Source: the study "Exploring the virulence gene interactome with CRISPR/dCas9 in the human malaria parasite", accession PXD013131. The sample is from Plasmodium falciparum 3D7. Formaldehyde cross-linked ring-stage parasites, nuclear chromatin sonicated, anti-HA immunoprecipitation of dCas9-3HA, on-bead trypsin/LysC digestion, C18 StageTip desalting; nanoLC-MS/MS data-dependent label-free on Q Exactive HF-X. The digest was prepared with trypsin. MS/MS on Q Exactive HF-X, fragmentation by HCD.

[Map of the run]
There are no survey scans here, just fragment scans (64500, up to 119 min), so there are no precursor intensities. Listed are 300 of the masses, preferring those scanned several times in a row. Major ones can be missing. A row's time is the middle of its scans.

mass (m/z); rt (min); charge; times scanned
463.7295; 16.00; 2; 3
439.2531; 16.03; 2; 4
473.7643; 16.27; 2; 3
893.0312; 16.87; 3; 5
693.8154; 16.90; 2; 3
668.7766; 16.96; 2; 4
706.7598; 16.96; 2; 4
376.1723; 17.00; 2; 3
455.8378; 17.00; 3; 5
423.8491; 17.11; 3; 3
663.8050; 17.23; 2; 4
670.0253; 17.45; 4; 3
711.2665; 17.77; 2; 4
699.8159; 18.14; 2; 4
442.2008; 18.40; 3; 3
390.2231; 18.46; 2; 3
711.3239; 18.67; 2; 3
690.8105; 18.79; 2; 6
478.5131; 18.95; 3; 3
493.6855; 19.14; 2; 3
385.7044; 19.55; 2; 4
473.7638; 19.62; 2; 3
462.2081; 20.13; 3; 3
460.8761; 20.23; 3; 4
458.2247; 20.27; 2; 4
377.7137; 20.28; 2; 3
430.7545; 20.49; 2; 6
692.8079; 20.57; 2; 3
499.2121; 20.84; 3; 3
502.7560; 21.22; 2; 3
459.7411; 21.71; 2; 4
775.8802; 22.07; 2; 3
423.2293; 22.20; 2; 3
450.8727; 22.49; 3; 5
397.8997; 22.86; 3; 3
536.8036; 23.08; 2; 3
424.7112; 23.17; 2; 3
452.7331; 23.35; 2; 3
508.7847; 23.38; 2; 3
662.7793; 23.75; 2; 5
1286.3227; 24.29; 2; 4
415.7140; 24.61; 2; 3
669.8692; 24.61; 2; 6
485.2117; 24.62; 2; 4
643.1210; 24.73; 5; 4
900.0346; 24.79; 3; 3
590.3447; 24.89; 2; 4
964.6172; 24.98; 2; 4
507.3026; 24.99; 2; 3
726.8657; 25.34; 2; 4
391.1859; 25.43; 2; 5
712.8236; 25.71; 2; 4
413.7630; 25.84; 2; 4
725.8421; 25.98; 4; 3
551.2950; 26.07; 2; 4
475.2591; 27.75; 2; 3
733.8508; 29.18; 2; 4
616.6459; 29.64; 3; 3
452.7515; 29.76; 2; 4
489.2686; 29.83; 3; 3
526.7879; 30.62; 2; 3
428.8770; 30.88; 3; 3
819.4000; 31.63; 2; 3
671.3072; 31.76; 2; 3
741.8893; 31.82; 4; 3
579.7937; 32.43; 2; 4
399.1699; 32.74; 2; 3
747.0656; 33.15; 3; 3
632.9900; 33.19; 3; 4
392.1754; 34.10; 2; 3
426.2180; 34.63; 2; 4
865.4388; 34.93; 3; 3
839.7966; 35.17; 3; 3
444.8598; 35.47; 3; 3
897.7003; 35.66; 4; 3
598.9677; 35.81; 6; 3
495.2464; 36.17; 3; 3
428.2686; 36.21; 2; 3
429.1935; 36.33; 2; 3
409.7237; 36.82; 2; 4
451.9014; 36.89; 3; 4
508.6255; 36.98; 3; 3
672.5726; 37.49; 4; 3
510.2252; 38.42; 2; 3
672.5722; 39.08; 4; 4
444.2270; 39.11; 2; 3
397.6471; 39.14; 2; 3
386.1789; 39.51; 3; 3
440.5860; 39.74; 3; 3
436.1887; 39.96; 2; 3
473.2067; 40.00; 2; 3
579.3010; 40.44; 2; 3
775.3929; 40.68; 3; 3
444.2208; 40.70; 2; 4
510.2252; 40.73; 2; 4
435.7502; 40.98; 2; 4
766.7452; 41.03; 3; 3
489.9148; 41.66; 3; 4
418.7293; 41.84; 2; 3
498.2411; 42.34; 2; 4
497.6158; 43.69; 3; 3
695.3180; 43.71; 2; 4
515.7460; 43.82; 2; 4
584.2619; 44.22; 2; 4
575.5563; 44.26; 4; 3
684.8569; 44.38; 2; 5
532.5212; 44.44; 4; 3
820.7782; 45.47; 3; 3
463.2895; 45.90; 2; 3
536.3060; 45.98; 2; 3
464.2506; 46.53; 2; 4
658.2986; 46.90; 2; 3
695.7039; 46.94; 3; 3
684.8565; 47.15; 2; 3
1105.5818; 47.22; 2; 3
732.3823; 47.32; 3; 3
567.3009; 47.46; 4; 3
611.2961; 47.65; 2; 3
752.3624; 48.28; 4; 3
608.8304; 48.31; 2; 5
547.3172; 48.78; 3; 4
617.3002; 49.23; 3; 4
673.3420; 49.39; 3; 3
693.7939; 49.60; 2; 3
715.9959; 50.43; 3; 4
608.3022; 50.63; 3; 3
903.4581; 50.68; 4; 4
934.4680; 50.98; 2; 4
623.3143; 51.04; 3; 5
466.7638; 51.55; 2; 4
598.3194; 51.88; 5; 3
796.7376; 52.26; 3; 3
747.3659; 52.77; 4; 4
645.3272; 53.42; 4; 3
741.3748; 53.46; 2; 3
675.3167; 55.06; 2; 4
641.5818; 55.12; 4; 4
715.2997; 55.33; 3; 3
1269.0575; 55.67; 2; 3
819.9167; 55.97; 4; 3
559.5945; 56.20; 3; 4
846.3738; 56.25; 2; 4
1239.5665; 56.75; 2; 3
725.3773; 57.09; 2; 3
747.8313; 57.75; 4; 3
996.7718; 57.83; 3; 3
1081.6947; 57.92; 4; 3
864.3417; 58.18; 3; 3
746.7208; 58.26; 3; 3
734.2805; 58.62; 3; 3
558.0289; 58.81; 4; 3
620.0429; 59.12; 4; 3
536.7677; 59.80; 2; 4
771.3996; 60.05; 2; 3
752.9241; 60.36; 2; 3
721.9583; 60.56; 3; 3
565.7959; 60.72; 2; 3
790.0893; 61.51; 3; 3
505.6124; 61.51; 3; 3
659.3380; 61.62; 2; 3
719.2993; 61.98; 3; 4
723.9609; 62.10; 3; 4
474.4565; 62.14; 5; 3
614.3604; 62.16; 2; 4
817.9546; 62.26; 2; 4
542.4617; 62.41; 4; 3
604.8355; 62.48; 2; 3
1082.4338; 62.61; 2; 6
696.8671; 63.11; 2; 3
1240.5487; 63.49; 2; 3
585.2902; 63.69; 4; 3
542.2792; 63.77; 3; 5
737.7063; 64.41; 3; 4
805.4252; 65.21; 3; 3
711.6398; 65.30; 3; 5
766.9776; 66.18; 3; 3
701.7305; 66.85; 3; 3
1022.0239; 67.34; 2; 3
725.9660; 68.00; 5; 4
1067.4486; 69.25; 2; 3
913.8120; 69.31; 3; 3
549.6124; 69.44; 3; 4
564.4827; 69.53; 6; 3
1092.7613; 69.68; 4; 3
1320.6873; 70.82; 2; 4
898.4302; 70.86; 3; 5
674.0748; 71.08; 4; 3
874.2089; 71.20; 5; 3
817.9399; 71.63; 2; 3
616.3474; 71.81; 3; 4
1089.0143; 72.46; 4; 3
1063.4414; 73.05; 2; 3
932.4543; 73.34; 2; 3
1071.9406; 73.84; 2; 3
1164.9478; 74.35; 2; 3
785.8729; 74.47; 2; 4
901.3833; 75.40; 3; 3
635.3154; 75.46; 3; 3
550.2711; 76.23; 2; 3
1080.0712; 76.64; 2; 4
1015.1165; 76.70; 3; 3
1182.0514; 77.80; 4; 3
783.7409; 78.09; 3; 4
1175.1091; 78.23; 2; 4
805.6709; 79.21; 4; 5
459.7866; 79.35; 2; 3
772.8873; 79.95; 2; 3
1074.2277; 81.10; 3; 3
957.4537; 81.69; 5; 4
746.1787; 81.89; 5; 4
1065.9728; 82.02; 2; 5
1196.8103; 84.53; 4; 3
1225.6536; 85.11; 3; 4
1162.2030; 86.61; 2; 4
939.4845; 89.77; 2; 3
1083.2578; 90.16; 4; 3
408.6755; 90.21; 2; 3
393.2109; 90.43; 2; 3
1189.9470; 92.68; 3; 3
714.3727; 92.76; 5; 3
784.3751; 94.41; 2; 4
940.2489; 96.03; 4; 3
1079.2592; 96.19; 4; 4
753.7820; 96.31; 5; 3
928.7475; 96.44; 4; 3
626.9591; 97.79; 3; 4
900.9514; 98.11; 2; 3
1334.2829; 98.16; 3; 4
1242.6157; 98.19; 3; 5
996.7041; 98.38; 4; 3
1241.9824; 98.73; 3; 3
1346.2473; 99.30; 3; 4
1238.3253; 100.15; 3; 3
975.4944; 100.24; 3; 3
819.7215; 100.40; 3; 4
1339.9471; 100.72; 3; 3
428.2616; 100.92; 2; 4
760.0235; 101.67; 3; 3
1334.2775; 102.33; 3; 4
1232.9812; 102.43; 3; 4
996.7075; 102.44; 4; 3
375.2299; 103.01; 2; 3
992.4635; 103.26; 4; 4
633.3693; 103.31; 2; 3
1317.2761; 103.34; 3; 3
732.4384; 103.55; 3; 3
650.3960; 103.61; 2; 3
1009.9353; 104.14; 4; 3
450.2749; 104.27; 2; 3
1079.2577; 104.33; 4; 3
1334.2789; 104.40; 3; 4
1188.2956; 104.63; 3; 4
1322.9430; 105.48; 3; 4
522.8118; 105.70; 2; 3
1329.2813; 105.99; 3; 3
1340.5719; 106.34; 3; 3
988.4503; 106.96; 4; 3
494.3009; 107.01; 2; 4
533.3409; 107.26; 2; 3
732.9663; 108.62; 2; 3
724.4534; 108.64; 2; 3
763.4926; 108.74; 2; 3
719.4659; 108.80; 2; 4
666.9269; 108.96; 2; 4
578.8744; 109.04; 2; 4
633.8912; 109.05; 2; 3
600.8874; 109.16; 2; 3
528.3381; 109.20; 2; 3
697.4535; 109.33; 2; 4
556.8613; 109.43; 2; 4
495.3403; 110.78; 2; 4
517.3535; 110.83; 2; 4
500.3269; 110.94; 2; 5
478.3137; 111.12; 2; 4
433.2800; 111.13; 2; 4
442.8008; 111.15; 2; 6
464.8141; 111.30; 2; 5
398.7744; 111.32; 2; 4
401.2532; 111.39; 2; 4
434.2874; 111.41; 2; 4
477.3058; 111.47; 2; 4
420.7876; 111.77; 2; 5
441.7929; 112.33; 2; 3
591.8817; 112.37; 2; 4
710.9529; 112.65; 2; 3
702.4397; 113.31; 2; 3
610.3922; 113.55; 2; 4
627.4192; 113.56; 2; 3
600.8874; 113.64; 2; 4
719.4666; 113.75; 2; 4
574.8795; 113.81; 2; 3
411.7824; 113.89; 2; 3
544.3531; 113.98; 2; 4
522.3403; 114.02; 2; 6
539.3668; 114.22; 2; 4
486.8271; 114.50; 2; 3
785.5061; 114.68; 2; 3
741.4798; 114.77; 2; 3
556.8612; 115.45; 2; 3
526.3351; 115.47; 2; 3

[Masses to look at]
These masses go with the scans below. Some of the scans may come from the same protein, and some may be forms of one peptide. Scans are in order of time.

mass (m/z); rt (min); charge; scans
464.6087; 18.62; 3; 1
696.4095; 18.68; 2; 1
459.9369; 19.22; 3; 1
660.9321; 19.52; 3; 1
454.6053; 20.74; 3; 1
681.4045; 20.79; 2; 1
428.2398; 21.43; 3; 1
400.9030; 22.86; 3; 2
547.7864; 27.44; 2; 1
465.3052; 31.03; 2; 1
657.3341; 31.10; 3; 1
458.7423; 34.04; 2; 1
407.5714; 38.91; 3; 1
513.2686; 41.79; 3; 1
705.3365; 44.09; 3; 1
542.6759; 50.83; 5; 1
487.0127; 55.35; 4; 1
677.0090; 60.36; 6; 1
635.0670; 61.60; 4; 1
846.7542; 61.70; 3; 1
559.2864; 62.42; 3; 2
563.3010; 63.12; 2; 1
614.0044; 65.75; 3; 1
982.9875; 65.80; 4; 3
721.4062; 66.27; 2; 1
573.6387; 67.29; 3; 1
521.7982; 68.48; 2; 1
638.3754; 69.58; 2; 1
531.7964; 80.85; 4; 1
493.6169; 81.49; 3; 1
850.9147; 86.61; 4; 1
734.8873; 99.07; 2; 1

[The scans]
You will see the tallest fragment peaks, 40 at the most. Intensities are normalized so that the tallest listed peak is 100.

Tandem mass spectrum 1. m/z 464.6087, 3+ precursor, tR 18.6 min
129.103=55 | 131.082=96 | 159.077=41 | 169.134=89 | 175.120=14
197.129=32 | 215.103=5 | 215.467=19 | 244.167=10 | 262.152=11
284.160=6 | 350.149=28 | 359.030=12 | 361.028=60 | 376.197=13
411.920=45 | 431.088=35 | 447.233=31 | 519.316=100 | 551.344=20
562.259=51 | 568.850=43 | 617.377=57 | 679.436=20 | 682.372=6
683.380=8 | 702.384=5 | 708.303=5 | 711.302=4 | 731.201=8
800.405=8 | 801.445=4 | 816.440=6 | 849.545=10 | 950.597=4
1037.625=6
Peak annotations:
a2	131.082
b2	159.077
internal PV-CO	169.134
y1	175.120
internal PV	197.129
internal PVS	284.160
y11^3	411.920
y9^2	519.316
y4	551.344
y10^2	568.850
y11^2	617.377
y5	679.436
y7	849.545
y8	950.597
y9	1037.625
Best match: SAPVSTGIKK[Methyl]PHR
Match confidence: highly likely
Runners-up: none

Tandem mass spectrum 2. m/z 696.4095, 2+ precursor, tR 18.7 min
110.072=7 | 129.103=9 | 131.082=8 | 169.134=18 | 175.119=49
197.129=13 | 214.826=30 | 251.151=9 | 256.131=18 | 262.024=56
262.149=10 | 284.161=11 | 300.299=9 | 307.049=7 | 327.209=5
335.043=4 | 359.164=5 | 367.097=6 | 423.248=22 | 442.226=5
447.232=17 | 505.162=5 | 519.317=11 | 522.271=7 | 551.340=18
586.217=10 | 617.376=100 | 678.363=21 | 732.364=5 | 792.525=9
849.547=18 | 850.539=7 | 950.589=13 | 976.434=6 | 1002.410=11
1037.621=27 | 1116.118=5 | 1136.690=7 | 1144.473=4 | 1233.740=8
The same neutral mass and time as scan 1, whose y4, y7, y8, y9, y9^2 and y11^2 recur. So it is probably the same peptide, though this scan can't settle it alone.
Peak annotations: nothing assigned
Best match: none found

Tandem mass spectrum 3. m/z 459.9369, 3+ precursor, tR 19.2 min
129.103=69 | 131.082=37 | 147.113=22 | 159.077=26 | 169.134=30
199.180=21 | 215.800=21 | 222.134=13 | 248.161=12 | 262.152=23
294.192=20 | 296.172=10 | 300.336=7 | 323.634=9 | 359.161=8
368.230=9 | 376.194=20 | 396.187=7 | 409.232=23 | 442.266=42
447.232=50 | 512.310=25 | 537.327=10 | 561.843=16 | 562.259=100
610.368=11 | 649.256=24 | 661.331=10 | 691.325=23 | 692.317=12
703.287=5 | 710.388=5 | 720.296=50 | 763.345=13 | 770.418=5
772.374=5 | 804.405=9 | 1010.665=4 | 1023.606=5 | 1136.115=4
Compared with scan 1, the neutral mass is about 14.02 Da lighter. Shared peaks include that scan's b2. Shifted by that mass, divided by the ion's charge: that scan's y4 to 537.327, y9 to 1023.606, y9^2 to 512.310, y10^2 to 561.843, y11^2 to 610.368.
Peak annotations:
a2	131.082
b2	159.077
y3	409.232
y9^2	512.310
y4	537.327
y10^2	561.843
y11^2	610.368
y9	1023.606
Best match: SAPVSTGIKKPHR
Match confidence: highly likely
Runners-up: none

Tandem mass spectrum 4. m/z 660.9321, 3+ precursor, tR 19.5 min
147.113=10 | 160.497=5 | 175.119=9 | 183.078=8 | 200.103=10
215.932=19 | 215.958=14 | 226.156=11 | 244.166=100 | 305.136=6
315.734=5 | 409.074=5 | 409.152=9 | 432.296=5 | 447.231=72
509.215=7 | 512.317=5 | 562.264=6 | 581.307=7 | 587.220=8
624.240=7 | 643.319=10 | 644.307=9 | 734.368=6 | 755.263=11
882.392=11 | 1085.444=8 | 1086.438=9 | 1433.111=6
Peak annotations:
y1	147.113
b3-H2O	305.136
b5	509.215
y4	581.307
b6	624.240
b7	755.263
y7	882.392
Best match: NAHEGDMNNDGEDDRYK isolated at M+1
Match confidence: highly likely
Runners-up: none

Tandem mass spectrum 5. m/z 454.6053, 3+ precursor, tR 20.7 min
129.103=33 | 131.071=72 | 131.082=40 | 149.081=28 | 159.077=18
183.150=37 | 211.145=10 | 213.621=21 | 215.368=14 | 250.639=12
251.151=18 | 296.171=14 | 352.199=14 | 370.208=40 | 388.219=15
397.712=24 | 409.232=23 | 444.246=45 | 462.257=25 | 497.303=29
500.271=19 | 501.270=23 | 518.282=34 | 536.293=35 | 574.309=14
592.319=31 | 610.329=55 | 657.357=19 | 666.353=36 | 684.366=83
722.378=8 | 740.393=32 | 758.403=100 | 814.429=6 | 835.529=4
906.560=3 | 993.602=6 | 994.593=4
Peak annotations:
a2	131.082
b2	159.077
y3	409.232
y9^2	497.303
y7	835.529
y8	906.560
y9	993.602
Best match: SAPISAGIKKPHR
Match confidence: highly likely
Runners-up: none

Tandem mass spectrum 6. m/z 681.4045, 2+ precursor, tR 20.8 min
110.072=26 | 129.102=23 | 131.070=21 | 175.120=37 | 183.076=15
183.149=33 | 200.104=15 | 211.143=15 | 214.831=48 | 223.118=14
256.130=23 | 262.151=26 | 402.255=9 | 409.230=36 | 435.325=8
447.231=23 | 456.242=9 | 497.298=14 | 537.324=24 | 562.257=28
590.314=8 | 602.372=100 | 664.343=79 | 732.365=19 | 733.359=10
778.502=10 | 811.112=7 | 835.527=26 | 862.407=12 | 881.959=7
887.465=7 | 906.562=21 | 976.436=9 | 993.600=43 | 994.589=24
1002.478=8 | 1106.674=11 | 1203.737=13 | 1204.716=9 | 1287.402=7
The same neutral mass as scan 5, in a different charge state and at about the same time. Shared peaks include scan 5's y3, y7, y8, y9 and y9^2.
Peak annotations:
immonium H	110.072
y1	175.120
internal PI-CO	183.149
internal PI	211.143
b3	256.130
y3	409.230
b5	456.242
y9^2	497.298
y4	537.324
y11^2	602.372
y6	778.502
y7	835.527
y8	906.562
y9	993.600
y10	1106.674
y11	1203.737
Best match: SAPISAGIKKPHR
Match confidence: almost certain
Runners-up: none

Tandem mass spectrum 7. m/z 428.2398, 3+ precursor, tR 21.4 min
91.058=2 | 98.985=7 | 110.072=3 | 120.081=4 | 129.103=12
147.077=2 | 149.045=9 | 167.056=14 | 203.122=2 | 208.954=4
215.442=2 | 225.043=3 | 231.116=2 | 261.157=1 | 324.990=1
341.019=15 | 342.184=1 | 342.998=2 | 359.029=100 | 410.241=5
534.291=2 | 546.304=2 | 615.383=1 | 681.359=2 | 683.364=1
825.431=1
Peak annotations:
immonium H	110.072
y6^2	342.184
y5	546.304
y6	683.364
y8	825.431
Best match: KVMVAAHGNSLR
Match confidence: highly likely
Runners-up: none

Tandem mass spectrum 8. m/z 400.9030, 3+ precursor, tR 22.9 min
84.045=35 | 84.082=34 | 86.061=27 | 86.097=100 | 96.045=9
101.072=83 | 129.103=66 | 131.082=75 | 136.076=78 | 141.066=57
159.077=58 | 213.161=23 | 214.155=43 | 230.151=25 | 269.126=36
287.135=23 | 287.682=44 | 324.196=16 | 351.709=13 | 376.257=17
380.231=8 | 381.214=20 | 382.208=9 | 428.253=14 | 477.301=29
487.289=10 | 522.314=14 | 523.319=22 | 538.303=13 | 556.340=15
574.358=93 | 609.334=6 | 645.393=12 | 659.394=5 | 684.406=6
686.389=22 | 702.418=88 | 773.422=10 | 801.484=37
Peak annotations:
immonium Q-NH3	84.045
immonium K-NH3	84.082
immonium L/I	86.097
immonium Q	101.072
y1-H2O	129.103
a2	131.082
b2-H2O	141.066
b2	159.077
internal IV	213.161
y4-H2O^2	230.151
b3-H2O	269.126
b3	287.135
y5^2	287.682
y7^2	351.709
y3	376.257
b4-H2O	382.208
internal PTTK	428.253
y4	477.301
b6-H2O	538.303
y5-H2O	556.340
y5	574.358
b7-H2O	609.334
y6	645.393
y7-H2O	684.406
y7	702.418
y8	801.484
Best match: GTQIVGAPTTKK
Match confidence: almost certain
Runners-up: none

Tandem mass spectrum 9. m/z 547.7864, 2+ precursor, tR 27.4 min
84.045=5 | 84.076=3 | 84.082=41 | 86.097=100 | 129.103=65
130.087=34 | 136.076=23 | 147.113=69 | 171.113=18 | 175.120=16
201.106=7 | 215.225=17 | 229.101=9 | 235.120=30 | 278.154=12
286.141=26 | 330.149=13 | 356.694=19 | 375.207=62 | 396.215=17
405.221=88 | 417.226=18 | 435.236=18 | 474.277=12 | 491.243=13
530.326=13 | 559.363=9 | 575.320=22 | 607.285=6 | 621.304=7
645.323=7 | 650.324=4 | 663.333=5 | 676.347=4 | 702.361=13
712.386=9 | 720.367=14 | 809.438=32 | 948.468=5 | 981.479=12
Peak annotations:
immonium K-NH3	84.082
immonium L/I	86.097
y1-H2O	129.103
y1-NH3	130.087
y1	147.113
b2	171.113
internal PM-CO	201.106
internal PM	229.101
internal PH	235.120
y2	278.154
b3	286.141
y6^2	356.694
y3	375.207
y7-H2O^2	396.215
y7^2	405.221
internal PHTV	435.236
y4	474.277
y9^2	491.243
y5	575.320
b6	621.304
internal PHTVPM	663.333
b7-H2O	702.361
y6	712.386
b7	720.367
y7	809.438
b9	948.468
y9	981.479
Best match: IGDPHTVPMK
Match confidence: almost certain
Runners-up: none

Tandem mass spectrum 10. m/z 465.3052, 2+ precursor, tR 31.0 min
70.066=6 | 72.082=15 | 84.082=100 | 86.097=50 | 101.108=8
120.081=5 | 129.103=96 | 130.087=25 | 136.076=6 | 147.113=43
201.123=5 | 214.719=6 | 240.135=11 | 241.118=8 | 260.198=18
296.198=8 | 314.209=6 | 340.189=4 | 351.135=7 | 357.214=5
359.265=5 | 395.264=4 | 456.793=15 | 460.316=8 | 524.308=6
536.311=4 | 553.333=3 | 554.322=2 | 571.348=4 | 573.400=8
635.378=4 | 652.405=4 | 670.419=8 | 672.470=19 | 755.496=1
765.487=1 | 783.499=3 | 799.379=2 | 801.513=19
Peak annotations:
immonium V	72.082
immonium K-NH3	84.082
immonium L/I	86.097
a1	101.108
y1-H2O	129.103
y1-NH3	130.087
y1	147.113
internal TV	201.123
b2-H2O	240.135
b2-NH3	241.118
y2	260.198
internal VLT-H2O	296.198
internal VLT	314.209
b3-NH3	340.189
b3	357.214
y3	359.265
precursor-NH3^2	456.793
y4	460.316
b5-H2O	553.333
b5-NH3	554.322
b5	571.348
y5	573.400
b6-H2O	652.405
b6	670.419
y6	672.470
b7-H2O	765.487
b7	783.499
y7	801.513
Best match: KEVLTVLK
Match confidence: almost certain
Runners-up: none

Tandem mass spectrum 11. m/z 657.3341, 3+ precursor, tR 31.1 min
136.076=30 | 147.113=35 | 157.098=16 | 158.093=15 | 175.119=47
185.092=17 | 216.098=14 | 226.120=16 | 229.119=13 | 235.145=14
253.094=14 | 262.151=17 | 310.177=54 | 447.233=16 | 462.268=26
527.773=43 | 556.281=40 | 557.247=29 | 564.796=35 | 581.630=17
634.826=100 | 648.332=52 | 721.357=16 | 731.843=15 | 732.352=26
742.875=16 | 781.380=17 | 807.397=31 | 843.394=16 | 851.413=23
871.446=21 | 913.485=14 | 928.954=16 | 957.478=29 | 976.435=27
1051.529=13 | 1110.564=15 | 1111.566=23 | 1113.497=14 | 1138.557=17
Peak annotations:
immonium Y	136.076
y1	147.113
b2	229.119
y2	310.177
b12^2	731.843
y12^2	742.875
b13^2	781.380
y13^2	807.397
y14^2	871.446
y8	913.485
y15^2	928.954
Best match: LDKEDNRWPGHNVVYK
Match confidence: almost certain
Runners-up: none

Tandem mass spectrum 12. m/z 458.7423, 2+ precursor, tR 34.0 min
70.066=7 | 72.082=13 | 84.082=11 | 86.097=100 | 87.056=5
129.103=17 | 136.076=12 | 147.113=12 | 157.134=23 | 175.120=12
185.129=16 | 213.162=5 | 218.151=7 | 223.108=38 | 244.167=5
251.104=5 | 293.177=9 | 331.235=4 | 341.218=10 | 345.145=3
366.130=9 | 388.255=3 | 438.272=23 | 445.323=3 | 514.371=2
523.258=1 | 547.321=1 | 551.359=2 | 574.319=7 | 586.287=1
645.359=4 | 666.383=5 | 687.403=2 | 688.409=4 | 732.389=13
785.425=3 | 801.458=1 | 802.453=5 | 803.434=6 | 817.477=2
Peak annotations:
immonium P	70.066
immonium K-NH3	84.082
immonium L/I	86.097
y1-H2O	129.103
immonium Y	136.076
y1	147.113
a2	223.108
y2	244.167
b2	251.104
y3	341.218
b3	366.130
y4	438.272
y5	551.359
y6	666.383
Best match: SYDIPPPK
Match confidence: almost certain
Runners-up: none

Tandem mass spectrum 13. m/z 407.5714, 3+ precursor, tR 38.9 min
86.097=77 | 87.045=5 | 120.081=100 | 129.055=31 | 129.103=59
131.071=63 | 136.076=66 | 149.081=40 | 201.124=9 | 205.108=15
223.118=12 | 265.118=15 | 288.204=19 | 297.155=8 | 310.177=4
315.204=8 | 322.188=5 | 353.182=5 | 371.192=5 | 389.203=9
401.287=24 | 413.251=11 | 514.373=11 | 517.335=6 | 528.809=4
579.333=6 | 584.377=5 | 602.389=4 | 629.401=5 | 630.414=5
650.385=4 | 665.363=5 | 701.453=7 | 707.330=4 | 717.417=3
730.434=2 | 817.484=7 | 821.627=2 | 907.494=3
Peak annotations:
immonium L/I	86.097
immonium F	120.081
y2	288.204
y5^2	315.204
y3	401.287
y4	514.373
y9-NH3^2	528.809
y5	629.401
b6	707.330
y7	817.484
Best match: FQKSTDLLIR
Match confidence: almost certain
Runners-up: none

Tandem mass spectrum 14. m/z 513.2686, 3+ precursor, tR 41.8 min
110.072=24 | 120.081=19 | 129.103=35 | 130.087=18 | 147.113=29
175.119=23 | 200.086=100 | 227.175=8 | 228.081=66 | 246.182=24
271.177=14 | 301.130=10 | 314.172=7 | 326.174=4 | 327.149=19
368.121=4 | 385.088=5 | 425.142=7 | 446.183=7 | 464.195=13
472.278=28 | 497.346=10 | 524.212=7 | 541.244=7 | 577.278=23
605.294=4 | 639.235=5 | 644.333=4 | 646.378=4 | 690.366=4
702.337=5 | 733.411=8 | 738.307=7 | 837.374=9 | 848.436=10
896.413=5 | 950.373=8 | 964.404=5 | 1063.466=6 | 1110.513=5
Peak annotations:
immonium H	110.072
y1-H2O	129.103
y1-NH3	130.087
y1	147.113
b2	301.130
b3-H2O	446.183
b3	464.195
b4	577.278
y5	646.378
b5	690.366
y6	733.411
y7	848.436
Best match: HYYLLDSEELKK
Match confidence: almost certain
Runners-up: none

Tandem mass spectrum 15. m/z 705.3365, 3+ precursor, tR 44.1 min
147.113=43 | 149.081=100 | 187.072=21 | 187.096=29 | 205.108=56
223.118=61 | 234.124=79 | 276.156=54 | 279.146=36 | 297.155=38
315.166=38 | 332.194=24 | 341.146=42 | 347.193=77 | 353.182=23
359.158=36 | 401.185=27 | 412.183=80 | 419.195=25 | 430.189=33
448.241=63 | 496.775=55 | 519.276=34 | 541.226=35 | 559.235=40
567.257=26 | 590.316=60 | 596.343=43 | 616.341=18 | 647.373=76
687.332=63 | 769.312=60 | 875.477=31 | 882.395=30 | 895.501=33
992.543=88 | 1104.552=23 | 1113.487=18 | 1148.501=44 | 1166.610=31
Peak annotations:
y1	147.113
y3-NH3	315.166
y3	332.194
b5	567.257
y6	647.373
b7	769.312
y8	875.477
b8	882.395
y10	1104.552
Best match: SNHEVSDLQNDDITTIQGK
Match confidence: highly likely
Runners-up: none

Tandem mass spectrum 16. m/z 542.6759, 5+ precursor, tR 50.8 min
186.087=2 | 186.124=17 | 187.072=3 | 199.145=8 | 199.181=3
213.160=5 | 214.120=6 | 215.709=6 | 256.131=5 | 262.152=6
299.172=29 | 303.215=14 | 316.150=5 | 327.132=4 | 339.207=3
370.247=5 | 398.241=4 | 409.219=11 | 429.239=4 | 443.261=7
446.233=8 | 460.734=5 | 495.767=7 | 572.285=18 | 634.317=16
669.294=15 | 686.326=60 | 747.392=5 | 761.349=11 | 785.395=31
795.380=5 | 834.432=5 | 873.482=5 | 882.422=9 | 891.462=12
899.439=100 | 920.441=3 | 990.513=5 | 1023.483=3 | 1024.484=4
Peak annotations:
y2	303.215
internal PND	327.132
y8^2	446.233
y9^2	495.767
y5	634.317
b11^2	669.294
y6	747.392
b13^2	761.349
y7	834.432
y8	891.462
y9	990.513
Best match: LQYHM[Oxidation]ANHPNDIAVVVGSITDDKR
Match confidence: highly likely
Runners-up: none
Probable second peptide in the scan: AINVNYFSR (2+, m/z 542.28): y2 262.152, b3 299.172, b4 398.241, y3 409.219, y4 572.285, y5 686.326, y6 785.395, y7 899.439

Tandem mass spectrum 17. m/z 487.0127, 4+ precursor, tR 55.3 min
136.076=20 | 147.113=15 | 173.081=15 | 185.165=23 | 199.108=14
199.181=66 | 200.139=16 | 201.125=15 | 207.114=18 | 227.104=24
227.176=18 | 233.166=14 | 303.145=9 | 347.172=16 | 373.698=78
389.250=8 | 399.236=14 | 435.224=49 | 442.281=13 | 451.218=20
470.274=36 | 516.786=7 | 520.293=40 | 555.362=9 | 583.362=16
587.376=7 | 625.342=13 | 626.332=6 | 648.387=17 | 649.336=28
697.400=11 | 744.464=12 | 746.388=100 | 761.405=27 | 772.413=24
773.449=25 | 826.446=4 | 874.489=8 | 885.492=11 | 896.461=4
Peak annotations:
y1	147.113
b3	399.236
a4	442.281
b4	470.274
y8^2	516.786
a5	555.362
b5	583.362
y5	625.342
b6	697.400
y6	772.413
b7	826.446
y7	885.492
Best match: IREALNESFLFNHLNK
Match confidence: almost certain
Runners-up: none

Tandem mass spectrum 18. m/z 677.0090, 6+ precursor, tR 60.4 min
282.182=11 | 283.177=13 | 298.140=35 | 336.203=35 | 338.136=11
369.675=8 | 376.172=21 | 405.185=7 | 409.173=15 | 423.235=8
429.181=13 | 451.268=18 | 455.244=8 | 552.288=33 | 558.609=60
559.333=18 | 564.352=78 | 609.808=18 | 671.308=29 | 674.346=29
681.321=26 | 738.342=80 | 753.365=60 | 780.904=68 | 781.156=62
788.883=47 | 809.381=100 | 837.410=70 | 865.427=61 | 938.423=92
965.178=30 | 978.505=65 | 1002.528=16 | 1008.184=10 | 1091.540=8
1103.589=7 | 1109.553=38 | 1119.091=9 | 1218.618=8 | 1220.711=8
Peak annotations:
internal PAL	282.182
internal GPK	283.177
internal AEP	298.140
b3	336.203
b7^2	369.675
b4	423.235
internal PEAM	429.181
y16^3	558.609
y5	559.333
y11^2	609.808
internal PEAMLE	671.308
b6	681.321
b7	738.342
y14^2	753.365
y15^2	788.883
b8	809.381
y16^2	837.410
b9	938.423
y28^3	965.178
y9	1002.528
y29^3	1008.184
b21-H2O^2	1091.540
y10	1103.589
y22^2	1119.091
y11	1218.618
Best match: VHVSEEGAEPEAMLEVLGPKPALPAGTEDTAKEDAANRK
Match confidence: highly likely
Runners-up: none
Probable second peptide in the scan: MLMLSSSLDGTAK (2+, m/z 677.34): b3 376.172, y9 865.427, y10 978.505, y11 1109.553

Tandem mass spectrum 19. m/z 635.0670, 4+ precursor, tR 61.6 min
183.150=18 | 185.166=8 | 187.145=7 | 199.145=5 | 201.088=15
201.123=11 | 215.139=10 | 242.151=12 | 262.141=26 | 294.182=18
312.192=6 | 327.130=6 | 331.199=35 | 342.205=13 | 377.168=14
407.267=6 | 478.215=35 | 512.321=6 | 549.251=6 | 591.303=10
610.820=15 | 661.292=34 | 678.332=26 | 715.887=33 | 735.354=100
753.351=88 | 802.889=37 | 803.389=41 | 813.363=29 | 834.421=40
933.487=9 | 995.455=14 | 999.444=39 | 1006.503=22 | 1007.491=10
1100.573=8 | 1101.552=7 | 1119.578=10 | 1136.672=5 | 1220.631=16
Peak annotations:
internal IT-CO	187.145
internal VV	199.145
internal SI	201.123
internal IT	215.139
b2	242.151
y2	262.141
internal PND	327.130
y3	377.168
y4	478.215
y5	591.303
b11^2	661.292
y6	678.332
y7	735.354
b13^2	753.351
b14^2	802.889
b14^2+i	803.389
y8	834.421
y9	933.487
b8	995.455
Best match: LQYHMANHPNDIAVVVGSITDDK
Match confidence: almost certain
Runners-up: none

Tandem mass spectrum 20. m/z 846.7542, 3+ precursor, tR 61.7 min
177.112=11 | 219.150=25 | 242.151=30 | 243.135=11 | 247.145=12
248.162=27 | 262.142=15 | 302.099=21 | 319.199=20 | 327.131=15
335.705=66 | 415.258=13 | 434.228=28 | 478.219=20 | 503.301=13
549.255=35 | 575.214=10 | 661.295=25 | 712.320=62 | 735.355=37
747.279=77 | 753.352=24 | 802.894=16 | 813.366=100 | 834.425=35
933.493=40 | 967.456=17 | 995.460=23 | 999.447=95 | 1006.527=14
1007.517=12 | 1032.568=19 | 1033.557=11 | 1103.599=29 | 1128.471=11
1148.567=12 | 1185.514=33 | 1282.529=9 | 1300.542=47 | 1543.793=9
Peak annotations:
b2	242.151
y2	262.142
internal PND	327.131
y4	478.219
b11^2	661.295
y7	735.355
b13^2	753.352
b14^2	802.894
y8	834.425
y9	933.493
b8	995.460
y10	1032.568
y11	1103.599
y21^2	1148.567
Best match: LQYHMANHPNDIAVVVGSITDDK isolated at M+1
Match confidence: highly likely
Runners-up: none

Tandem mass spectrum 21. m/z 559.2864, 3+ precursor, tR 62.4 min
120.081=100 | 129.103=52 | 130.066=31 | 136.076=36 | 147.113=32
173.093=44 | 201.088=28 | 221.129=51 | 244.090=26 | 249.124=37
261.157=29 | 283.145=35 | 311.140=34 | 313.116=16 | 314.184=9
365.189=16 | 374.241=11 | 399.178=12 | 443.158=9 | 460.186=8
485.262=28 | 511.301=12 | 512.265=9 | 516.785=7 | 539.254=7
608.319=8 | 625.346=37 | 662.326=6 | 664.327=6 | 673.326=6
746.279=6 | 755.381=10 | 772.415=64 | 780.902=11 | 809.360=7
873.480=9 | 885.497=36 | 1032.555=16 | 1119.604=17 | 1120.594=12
Against scan 17, this peptide measures about 269.18 Da lighter. Recurring here: that scan's y1, y5, y6, y7 and y8^2. Moved by the same mass: that scan's b4 to 201.088 (b2 here).
Peak annotations:
immonium F	120.081
y1-H2O	129.103
y1	147.113
a2	173.093
b2	201.088
y2	261.157
y3	374.241
internal FNH	399.178
y4	511.301
internal LFNH	512.265
y8^2	516.785
b5-H2O	539.254
y5-NH3	608.319
y5	625.346
y11-NH3^2	673.326
y6-NH3	755.381
y6	772.415
y7	885.497
y8	1032.555
y9	1119.604
Best match: EALNESFLFNHLNK
Match confidence: almost certain
Runners-up: none

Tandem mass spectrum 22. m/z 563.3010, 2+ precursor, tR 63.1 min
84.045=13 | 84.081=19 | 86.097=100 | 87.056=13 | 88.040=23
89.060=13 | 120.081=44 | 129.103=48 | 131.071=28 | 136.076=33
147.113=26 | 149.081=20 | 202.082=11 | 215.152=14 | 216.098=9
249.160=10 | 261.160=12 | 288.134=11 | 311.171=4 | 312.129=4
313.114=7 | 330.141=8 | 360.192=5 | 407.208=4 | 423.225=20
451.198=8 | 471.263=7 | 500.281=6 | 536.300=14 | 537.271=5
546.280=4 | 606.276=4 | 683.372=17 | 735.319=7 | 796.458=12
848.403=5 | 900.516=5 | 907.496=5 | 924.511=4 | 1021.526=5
Peak annotations:
immonium E-H2O	84.045
immonium K-NH3	84.081
immonium L/I	86.097
a1	87.056
immonium F	120.081
y1-H2O	129.103
y1	147.113
b2	202.082
internal SQ	216.098
internal LF	261.160
b3-H2O	312.129
b3-NH3	313.114
b3	330.141
y3	423.225
y4	536.300
internal FLFE	537.271
y5	683.372
y6	796.458
y7-NH3	907.496
y7	924.511
Best match: NSQLFLFEK
Match confidence: almost certain
Runners-up: none

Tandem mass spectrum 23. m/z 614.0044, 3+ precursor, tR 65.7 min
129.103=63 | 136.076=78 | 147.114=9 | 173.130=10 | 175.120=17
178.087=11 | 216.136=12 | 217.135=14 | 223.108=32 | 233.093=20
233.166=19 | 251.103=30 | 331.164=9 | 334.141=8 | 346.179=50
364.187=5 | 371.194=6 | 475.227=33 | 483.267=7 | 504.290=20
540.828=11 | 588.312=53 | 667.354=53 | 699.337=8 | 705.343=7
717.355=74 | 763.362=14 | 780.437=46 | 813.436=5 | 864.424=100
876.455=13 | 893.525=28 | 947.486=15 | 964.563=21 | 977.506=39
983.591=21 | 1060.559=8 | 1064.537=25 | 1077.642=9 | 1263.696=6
Peak annotations:
immonium Y	136.076
y1	175.120
b2	216.136
b3	331.164
internal FGE	334.141
internal GELA	371.194
y4	504.290
y5	667.354
b7	763.362
y6	780.437
b8	876.455
y7	893.525
b9	947.486
y8	964.563
b10	1060.559
y9	1077.642
y11	1263.696
Best match: SKDVFGELALLYNSKR
Match confidence: almost certain
Runners-up: none

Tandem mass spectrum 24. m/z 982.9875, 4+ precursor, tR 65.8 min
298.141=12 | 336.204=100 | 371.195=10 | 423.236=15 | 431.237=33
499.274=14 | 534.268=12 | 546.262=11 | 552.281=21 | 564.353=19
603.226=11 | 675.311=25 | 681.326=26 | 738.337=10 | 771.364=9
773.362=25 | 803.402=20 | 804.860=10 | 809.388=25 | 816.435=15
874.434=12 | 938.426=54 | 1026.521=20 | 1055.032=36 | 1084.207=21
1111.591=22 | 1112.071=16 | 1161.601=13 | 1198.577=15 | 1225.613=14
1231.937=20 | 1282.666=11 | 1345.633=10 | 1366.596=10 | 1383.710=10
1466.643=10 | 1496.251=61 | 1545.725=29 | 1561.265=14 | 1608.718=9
Relative to scan 18, the neutral mass is about 128.09 Da lighter. Shared peaks include that scan's b3, b4, b6, b7, b8 and b9. Moved by the same mass, divided by the ion's charge: that scan's y5 to 431.237 (y4 here), y9 to 874.434 (y8 here), y16^2 to 773.362 (y15^2 here), y22^2 to 1055.032 (y21^2 here).
Peak annotations:
internal AEP	298.141
b3	336.204
b4	423.236
y4	431.237
b5-H2O	534.268
y5	546.262
b5	552.281
y6	675.311
b6	681.326
b7	738.337
y15^2	773.362
y7	803.402
b15^2	804.860
b8	809.388
y8	874.434
b9	938.426
y20^2	1026.521
y21^2	1055.032
y22^2	1111.591
y35^3	1198.577
y24^2	1225.613
b13	1366.596
y29^2	1496.251
y15	1545.725
b15	1608.718
Best match: VHVSEEGAEPEAMLEVLGPKPALPAGTEDTAKEDAANR
Match confidence: almost certain
Runners-up: none

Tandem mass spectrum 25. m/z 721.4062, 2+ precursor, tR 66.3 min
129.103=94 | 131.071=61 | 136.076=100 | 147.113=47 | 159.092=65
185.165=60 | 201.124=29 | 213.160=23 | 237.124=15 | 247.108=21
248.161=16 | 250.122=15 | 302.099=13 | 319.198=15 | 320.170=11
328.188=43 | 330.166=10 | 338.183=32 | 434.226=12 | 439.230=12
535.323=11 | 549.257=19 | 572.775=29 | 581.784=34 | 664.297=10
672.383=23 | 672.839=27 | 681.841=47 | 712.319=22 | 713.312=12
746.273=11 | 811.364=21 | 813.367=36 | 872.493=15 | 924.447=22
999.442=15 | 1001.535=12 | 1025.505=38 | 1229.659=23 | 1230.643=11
Peak annotations:
y1-H2O	129.103
y1	147.113
a2	185.165
b2	213.160
internal SIH-H2O	320.170
b3	328.188
internal LES	330.166
internal SIH	338.183
y4	535.323
y5	672.383
y7	872.493
y8	1001.535
y10	1229.659
Best match: VLDLESIHFIQK
Match confidence: almost certain
Runners-up: none

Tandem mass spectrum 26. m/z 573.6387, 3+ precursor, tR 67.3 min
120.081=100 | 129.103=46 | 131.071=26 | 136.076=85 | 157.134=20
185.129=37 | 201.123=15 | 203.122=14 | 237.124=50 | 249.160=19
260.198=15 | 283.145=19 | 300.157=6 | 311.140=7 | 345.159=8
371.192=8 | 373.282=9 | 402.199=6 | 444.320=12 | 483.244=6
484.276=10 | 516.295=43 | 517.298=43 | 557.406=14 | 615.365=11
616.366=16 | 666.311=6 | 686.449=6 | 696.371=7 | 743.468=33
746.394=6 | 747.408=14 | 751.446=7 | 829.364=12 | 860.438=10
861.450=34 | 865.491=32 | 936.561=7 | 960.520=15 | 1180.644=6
Peak annotations:
immonium F	120.081
y1-H2O	129.103
immonium Y	136.076
internal LA-CO	157.134
internal LA	185.129
a2	237.124
y2	260.198
internal YF-CO	283.145
internal GEL	300.157
internal YF	311.140
internal GELA	371.192
y3	373.282
internal TKGD	402.199
y4	444.320
y5	557.406
b6	666.311
y6	686.449
y7	743.468
Best match: TYTKGDYFGELALLK
Match confidence: almost certain
Runners-up: none

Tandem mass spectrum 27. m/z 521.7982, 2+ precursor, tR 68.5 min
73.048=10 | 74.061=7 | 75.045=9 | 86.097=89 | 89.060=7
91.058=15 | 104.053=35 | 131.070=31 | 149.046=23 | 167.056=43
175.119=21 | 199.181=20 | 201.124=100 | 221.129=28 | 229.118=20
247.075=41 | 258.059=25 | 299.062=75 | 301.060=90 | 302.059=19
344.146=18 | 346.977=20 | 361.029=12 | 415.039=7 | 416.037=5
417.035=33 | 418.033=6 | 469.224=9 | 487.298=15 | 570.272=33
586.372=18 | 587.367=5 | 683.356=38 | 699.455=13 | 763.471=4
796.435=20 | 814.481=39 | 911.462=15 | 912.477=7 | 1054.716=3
Peak annotations:
immonium L/I	86.097
y1	175.119
a2	201.124
b2	229.118
b3	344.146
y4	487.298
y5	586.372
y6	699.455
y7	814.481
Best match: DIDLVNVVR
Match confidence: almost certain
Runners-up: none

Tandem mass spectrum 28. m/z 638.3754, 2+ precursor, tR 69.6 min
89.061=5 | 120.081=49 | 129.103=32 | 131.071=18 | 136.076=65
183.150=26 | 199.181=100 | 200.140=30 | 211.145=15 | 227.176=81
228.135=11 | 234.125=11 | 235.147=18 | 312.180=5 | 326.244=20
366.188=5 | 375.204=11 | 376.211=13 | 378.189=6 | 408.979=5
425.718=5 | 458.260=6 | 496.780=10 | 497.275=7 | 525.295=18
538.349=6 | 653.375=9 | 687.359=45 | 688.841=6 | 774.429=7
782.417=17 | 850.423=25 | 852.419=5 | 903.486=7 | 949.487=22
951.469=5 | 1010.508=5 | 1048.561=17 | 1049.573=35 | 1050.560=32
Peak annotations:
a2	199.181
b2	227.176
y2	312.180
y8^2	496.780
y9^2	525.295
y4	538.349
y5	653.375
y6	782.417
y9	1049.573
Best match: LLGPIEDILHR
Match confidence: almost certain
Runners-up: none

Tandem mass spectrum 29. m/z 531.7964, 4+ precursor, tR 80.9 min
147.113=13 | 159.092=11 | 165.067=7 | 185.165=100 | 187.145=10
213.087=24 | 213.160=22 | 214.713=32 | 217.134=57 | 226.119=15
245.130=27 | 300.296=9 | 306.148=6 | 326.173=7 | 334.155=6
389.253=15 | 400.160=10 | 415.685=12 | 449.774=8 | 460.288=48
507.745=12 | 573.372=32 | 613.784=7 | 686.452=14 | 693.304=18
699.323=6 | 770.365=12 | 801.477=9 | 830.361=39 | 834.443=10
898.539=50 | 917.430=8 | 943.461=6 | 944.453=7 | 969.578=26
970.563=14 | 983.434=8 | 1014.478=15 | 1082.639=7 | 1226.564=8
Peak annotations:
y1	147.113
immonium W	159.092
a2	185.165
internal PD	213.087
b2	213.160
internal PF-CO	217.134
internal PF	245.130
internal PDI	326.173
internal FW	334.155
y3	389.253
internal FDH	400.160
y8^2	449.774
y4	460.288
y5	573.372
y6	686.452
internal PFWFD	693.304
y7	801.477
internal PFWFDH	830.361
y14^2	834.443
y8	898.539
y9	969.578
y10	1082.639
Best match: VLPFWFDHIAPDILANKK
Match confidence: almost certain
Runners-up: none

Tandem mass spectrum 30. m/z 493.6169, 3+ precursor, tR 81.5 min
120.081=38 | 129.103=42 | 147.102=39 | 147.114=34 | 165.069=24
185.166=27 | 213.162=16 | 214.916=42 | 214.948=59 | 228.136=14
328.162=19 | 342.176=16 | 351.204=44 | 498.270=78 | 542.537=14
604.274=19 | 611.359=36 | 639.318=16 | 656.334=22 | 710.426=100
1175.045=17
Peak annotations:
immonium F	120.081
y1-H2O	129.103
y1	147.114
internal IV-CO	185.166
internal IV	213.162
b2	228.136
internal NNV	328.162
b3	342.176
y3	351.204
y4	498.270
y5	611.359
b6-NH3	639.318
b6	656.334
y6	710.426
Best match: LNNVNTIVLFGFK
Match confidence: almost certain
Runners-up: none

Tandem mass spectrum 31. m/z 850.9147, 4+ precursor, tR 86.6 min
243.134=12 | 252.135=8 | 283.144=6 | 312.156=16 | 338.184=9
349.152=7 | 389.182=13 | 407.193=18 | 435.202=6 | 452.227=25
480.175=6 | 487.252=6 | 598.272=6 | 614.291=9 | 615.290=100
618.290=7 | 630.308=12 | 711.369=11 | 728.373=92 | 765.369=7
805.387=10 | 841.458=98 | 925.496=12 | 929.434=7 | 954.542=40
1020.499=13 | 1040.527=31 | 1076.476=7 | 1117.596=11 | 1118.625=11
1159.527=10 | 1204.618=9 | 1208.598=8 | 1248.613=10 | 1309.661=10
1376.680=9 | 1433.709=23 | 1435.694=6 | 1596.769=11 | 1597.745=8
Peak annotations:
b2	243.134
internal PVD	312.156
y2	338.184
internal YGQ	349.152
y3-NH3	435.202
y3	452.227
y4	615.290
internal PATYGQ	618.290
b6	630.308
b7-H2O	711.369
y5	728.373
b15^2	765.369
y6	841.458
b9	925.496
y7	954.542
b10	1040.527
y8	1117.596
b13	1309.661
y11	1376.680
y12	1433.709
y13	1596.769
Best match: IEGSDKVPVDPATYGQFYGGDSYIILYNYR
Match confidence: almost certain
Runners-up: none

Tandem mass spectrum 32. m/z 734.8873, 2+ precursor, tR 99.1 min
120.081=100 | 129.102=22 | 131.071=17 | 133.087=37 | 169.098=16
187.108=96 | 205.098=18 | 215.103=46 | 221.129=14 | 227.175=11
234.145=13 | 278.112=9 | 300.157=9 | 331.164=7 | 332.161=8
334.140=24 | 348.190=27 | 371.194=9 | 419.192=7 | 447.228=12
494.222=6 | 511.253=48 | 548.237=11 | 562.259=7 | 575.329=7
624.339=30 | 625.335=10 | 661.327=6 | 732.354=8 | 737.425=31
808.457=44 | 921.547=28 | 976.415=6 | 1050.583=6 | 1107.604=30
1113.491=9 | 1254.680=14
Peak annotations:
immonium F	120.081
y1-H2O	129.102
a2	187.108
internal FG	205.098
b2	215.103
internal LL	227.175
y2	234.145
internal YN	278.112
internal GEL	300.157
y3-NH3	331.164
internal FGE	334.140
y3	348.190
internal GELA	371.194
b4	419.192
internal FGEL	447.228
y4-NH3	494.222
y4	511.253
b5	548.237
y5	624.339
b6	661.327
b7	732.354
y6	737.425
y7	808.457
y8	921.547
y9	1050.583
y10	1107.604
y11	1254.680
Best match: DVFGELALLYNSK
Match confidence: almost certain
Runners-up: none

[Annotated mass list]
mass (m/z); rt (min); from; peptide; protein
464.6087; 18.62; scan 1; SAPVSTGIKK[Methyl]PHR; a variant or close relative of Histone H3 (C6KSV0)
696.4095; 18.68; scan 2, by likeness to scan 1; SAPVSTGIKK[Methyl]PHR; a variant or close relative of Histone H3 (C6KSV0)
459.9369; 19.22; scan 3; SAPVSTGIKKPHR; a variant or close relative of Histone H3 (C6KSV0)
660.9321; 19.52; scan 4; NAHEGDMNNDGEDDRYK isolated at M+1; cAMP-dependent protein kinase regulatory subunit (Q7KQK0)
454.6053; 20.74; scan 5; SAPISAGIKKPHR; Histone H3 (C6KSV0)
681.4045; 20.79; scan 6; SAPISAGIKKPHR; Histone H3 (C6KSV0)
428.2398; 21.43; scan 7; KVMVAAHGNSLR; Phosphoglycerate mutase (Q8IIG6)
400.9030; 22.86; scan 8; GTQIVGAPTTKK; Small ribosomal subunit protein uS5 (Q8IL02)
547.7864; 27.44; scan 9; IGDPHTVPMK; Small ribosomal subunit protein uS5 (Q8IL02)
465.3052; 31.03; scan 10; KEVLTVLK; cAMP-dependent protein kinase regulatory subunit (Q7KQK0)
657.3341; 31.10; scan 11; LDKEDNRWPGHNVVYK; Phosphoglycerate mutase (Q8IIG6)
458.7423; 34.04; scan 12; SYDIPPPK; Phosphoglycerate mutase (Q8IIG6)
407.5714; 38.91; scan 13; FQKSTDLLIR; a variant or close relative of Histone H3 (C6KSV0)
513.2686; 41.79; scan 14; HYYLLDSEELKK; Phosphoglycerate mutase (Q8IIG6)
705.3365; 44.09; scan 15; SNHEVSDLQNDDITTIQGK; DNA polymerase (Q7KQL4)
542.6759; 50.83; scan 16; LQYHM[Oxidation]ANHPNDIAVVVGSITDDKR; 60S ribosomal protein L18-2, putative (C0H5G3)
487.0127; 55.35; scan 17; IREALNESFLFNHLNK; cAMP-dependent protein kinase regulatory subunit (Q7KQK0)
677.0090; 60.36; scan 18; VHVSEEGAEPEAMLEVLGPKPALPAGTEDTAKEDAANRK; GSN of Bos taurus, a contaminant
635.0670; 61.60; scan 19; LQYHMANHPNDIAVVVGSITDDK; 60S ribosomal protein L18-2, putative (C0H5G3)
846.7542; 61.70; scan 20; LQYHMANHPNDIAVVVGSITDDK isolated at M+1; 60S ribosomal protein L18-2, putative (C0H5G3)
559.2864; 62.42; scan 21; EALNESFLFNHLNK; cAMP-dependent protein kinase regulatory subunit (Q7KQK0)
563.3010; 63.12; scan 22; NSQLFLFEK; ubiquitinyl hydrolase 1 (Q8IM09)
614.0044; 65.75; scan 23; SKDVFGELALLYNSKR; cAMP-dependent protein kinase regulatory subunit (Q7KQK0)
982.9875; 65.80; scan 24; VHVSEEGAEPEAMLEVLGPKPALPAGTEDTAKEDAANR; GSN of Bos taurus, a contaminant
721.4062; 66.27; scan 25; VLDLESIHFIQK; cAMP-dependent protein kinase regulatory subunit (Q7KQK0)
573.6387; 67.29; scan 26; TYTKGDYFGELALLK; cAMP-dependent protein kinase regulatory subunit (Q7KQK0)
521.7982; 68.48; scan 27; DIDLVNVVR; ubiquitinyl hydrolase 1 (Q8IM09)
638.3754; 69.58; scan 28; LLGPIEDILHR; cAMP-dependent protein kinase regulatory subunit (Q7KQK0)
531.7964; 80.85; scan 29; VLPFWFDHIAPDILANKK; Phosphoglycerate mutase (Q8IIG6)
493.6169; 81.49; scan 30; LNNVNTIVLFGFK; 40S ribosomal protein S24 (Q8I3R6)
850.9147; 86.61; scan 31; IEGSDKVPVDPATYGQFYGGDSYIILYNYR; GSN of Bos taurus, a contaminant
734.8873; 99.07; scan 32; DVFGELALLYNSK; cAMP-dependent protein kinase regulatory subunit (Q7KQK0)

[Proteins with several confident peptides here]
- Scans 1, 3, 5, 6 and 13: 3 peptides of Histone H3 (PF3D7_0610400, C6KSV0) or of its close relatives.
- Scans 4, 10, 17, 21, 23, 25, 26, 28 and 32: 9 peptides of cAMP-dependent protein kinase regulatory subunit (PF3D7_1223100, Q7KQK0). These scans cover residues 44-60, 134-145, 180-195, 245-268, 368-382 and 409-419 of its 441 residues.
- Scans 7, 11, 12, 14 and 29: 5 peptides of Phosphoglycerate mutase (PF3D7_1120100, Q8IIG6). These scans cover residues 118-141, 161-189 and 227-238 of its 250 residues.
- Scans 8 and 9: 2 peptides of Small ribosomal subunit protein uS5 (PF3D7_1447000, Q8IL02). These scans cover residues 160-169 and 187-198 of its 272 residues.
- Scans 16, 19 and 20: 2 peptides of 60S ribosomal protein L18-2, putative (PF3D7_1341300, C0H5G3). These scans cover residues 67-90 of its 187 residues.
- Scans 18, 24 and 31: 3 peptides of Gelsolin (GSN, Q3SX14, Bos taurus), a common contaminant. These scans cover residues 207-245 and 401-430 of its 731 residues.
- Scans 22 and 27: 2 peptides of ubiquitinyl hydrolase 1 (PF3D7_1408700, Q8IM09). These scans cover residues 1017-1025 and 4561-4569 of its 7182 residues.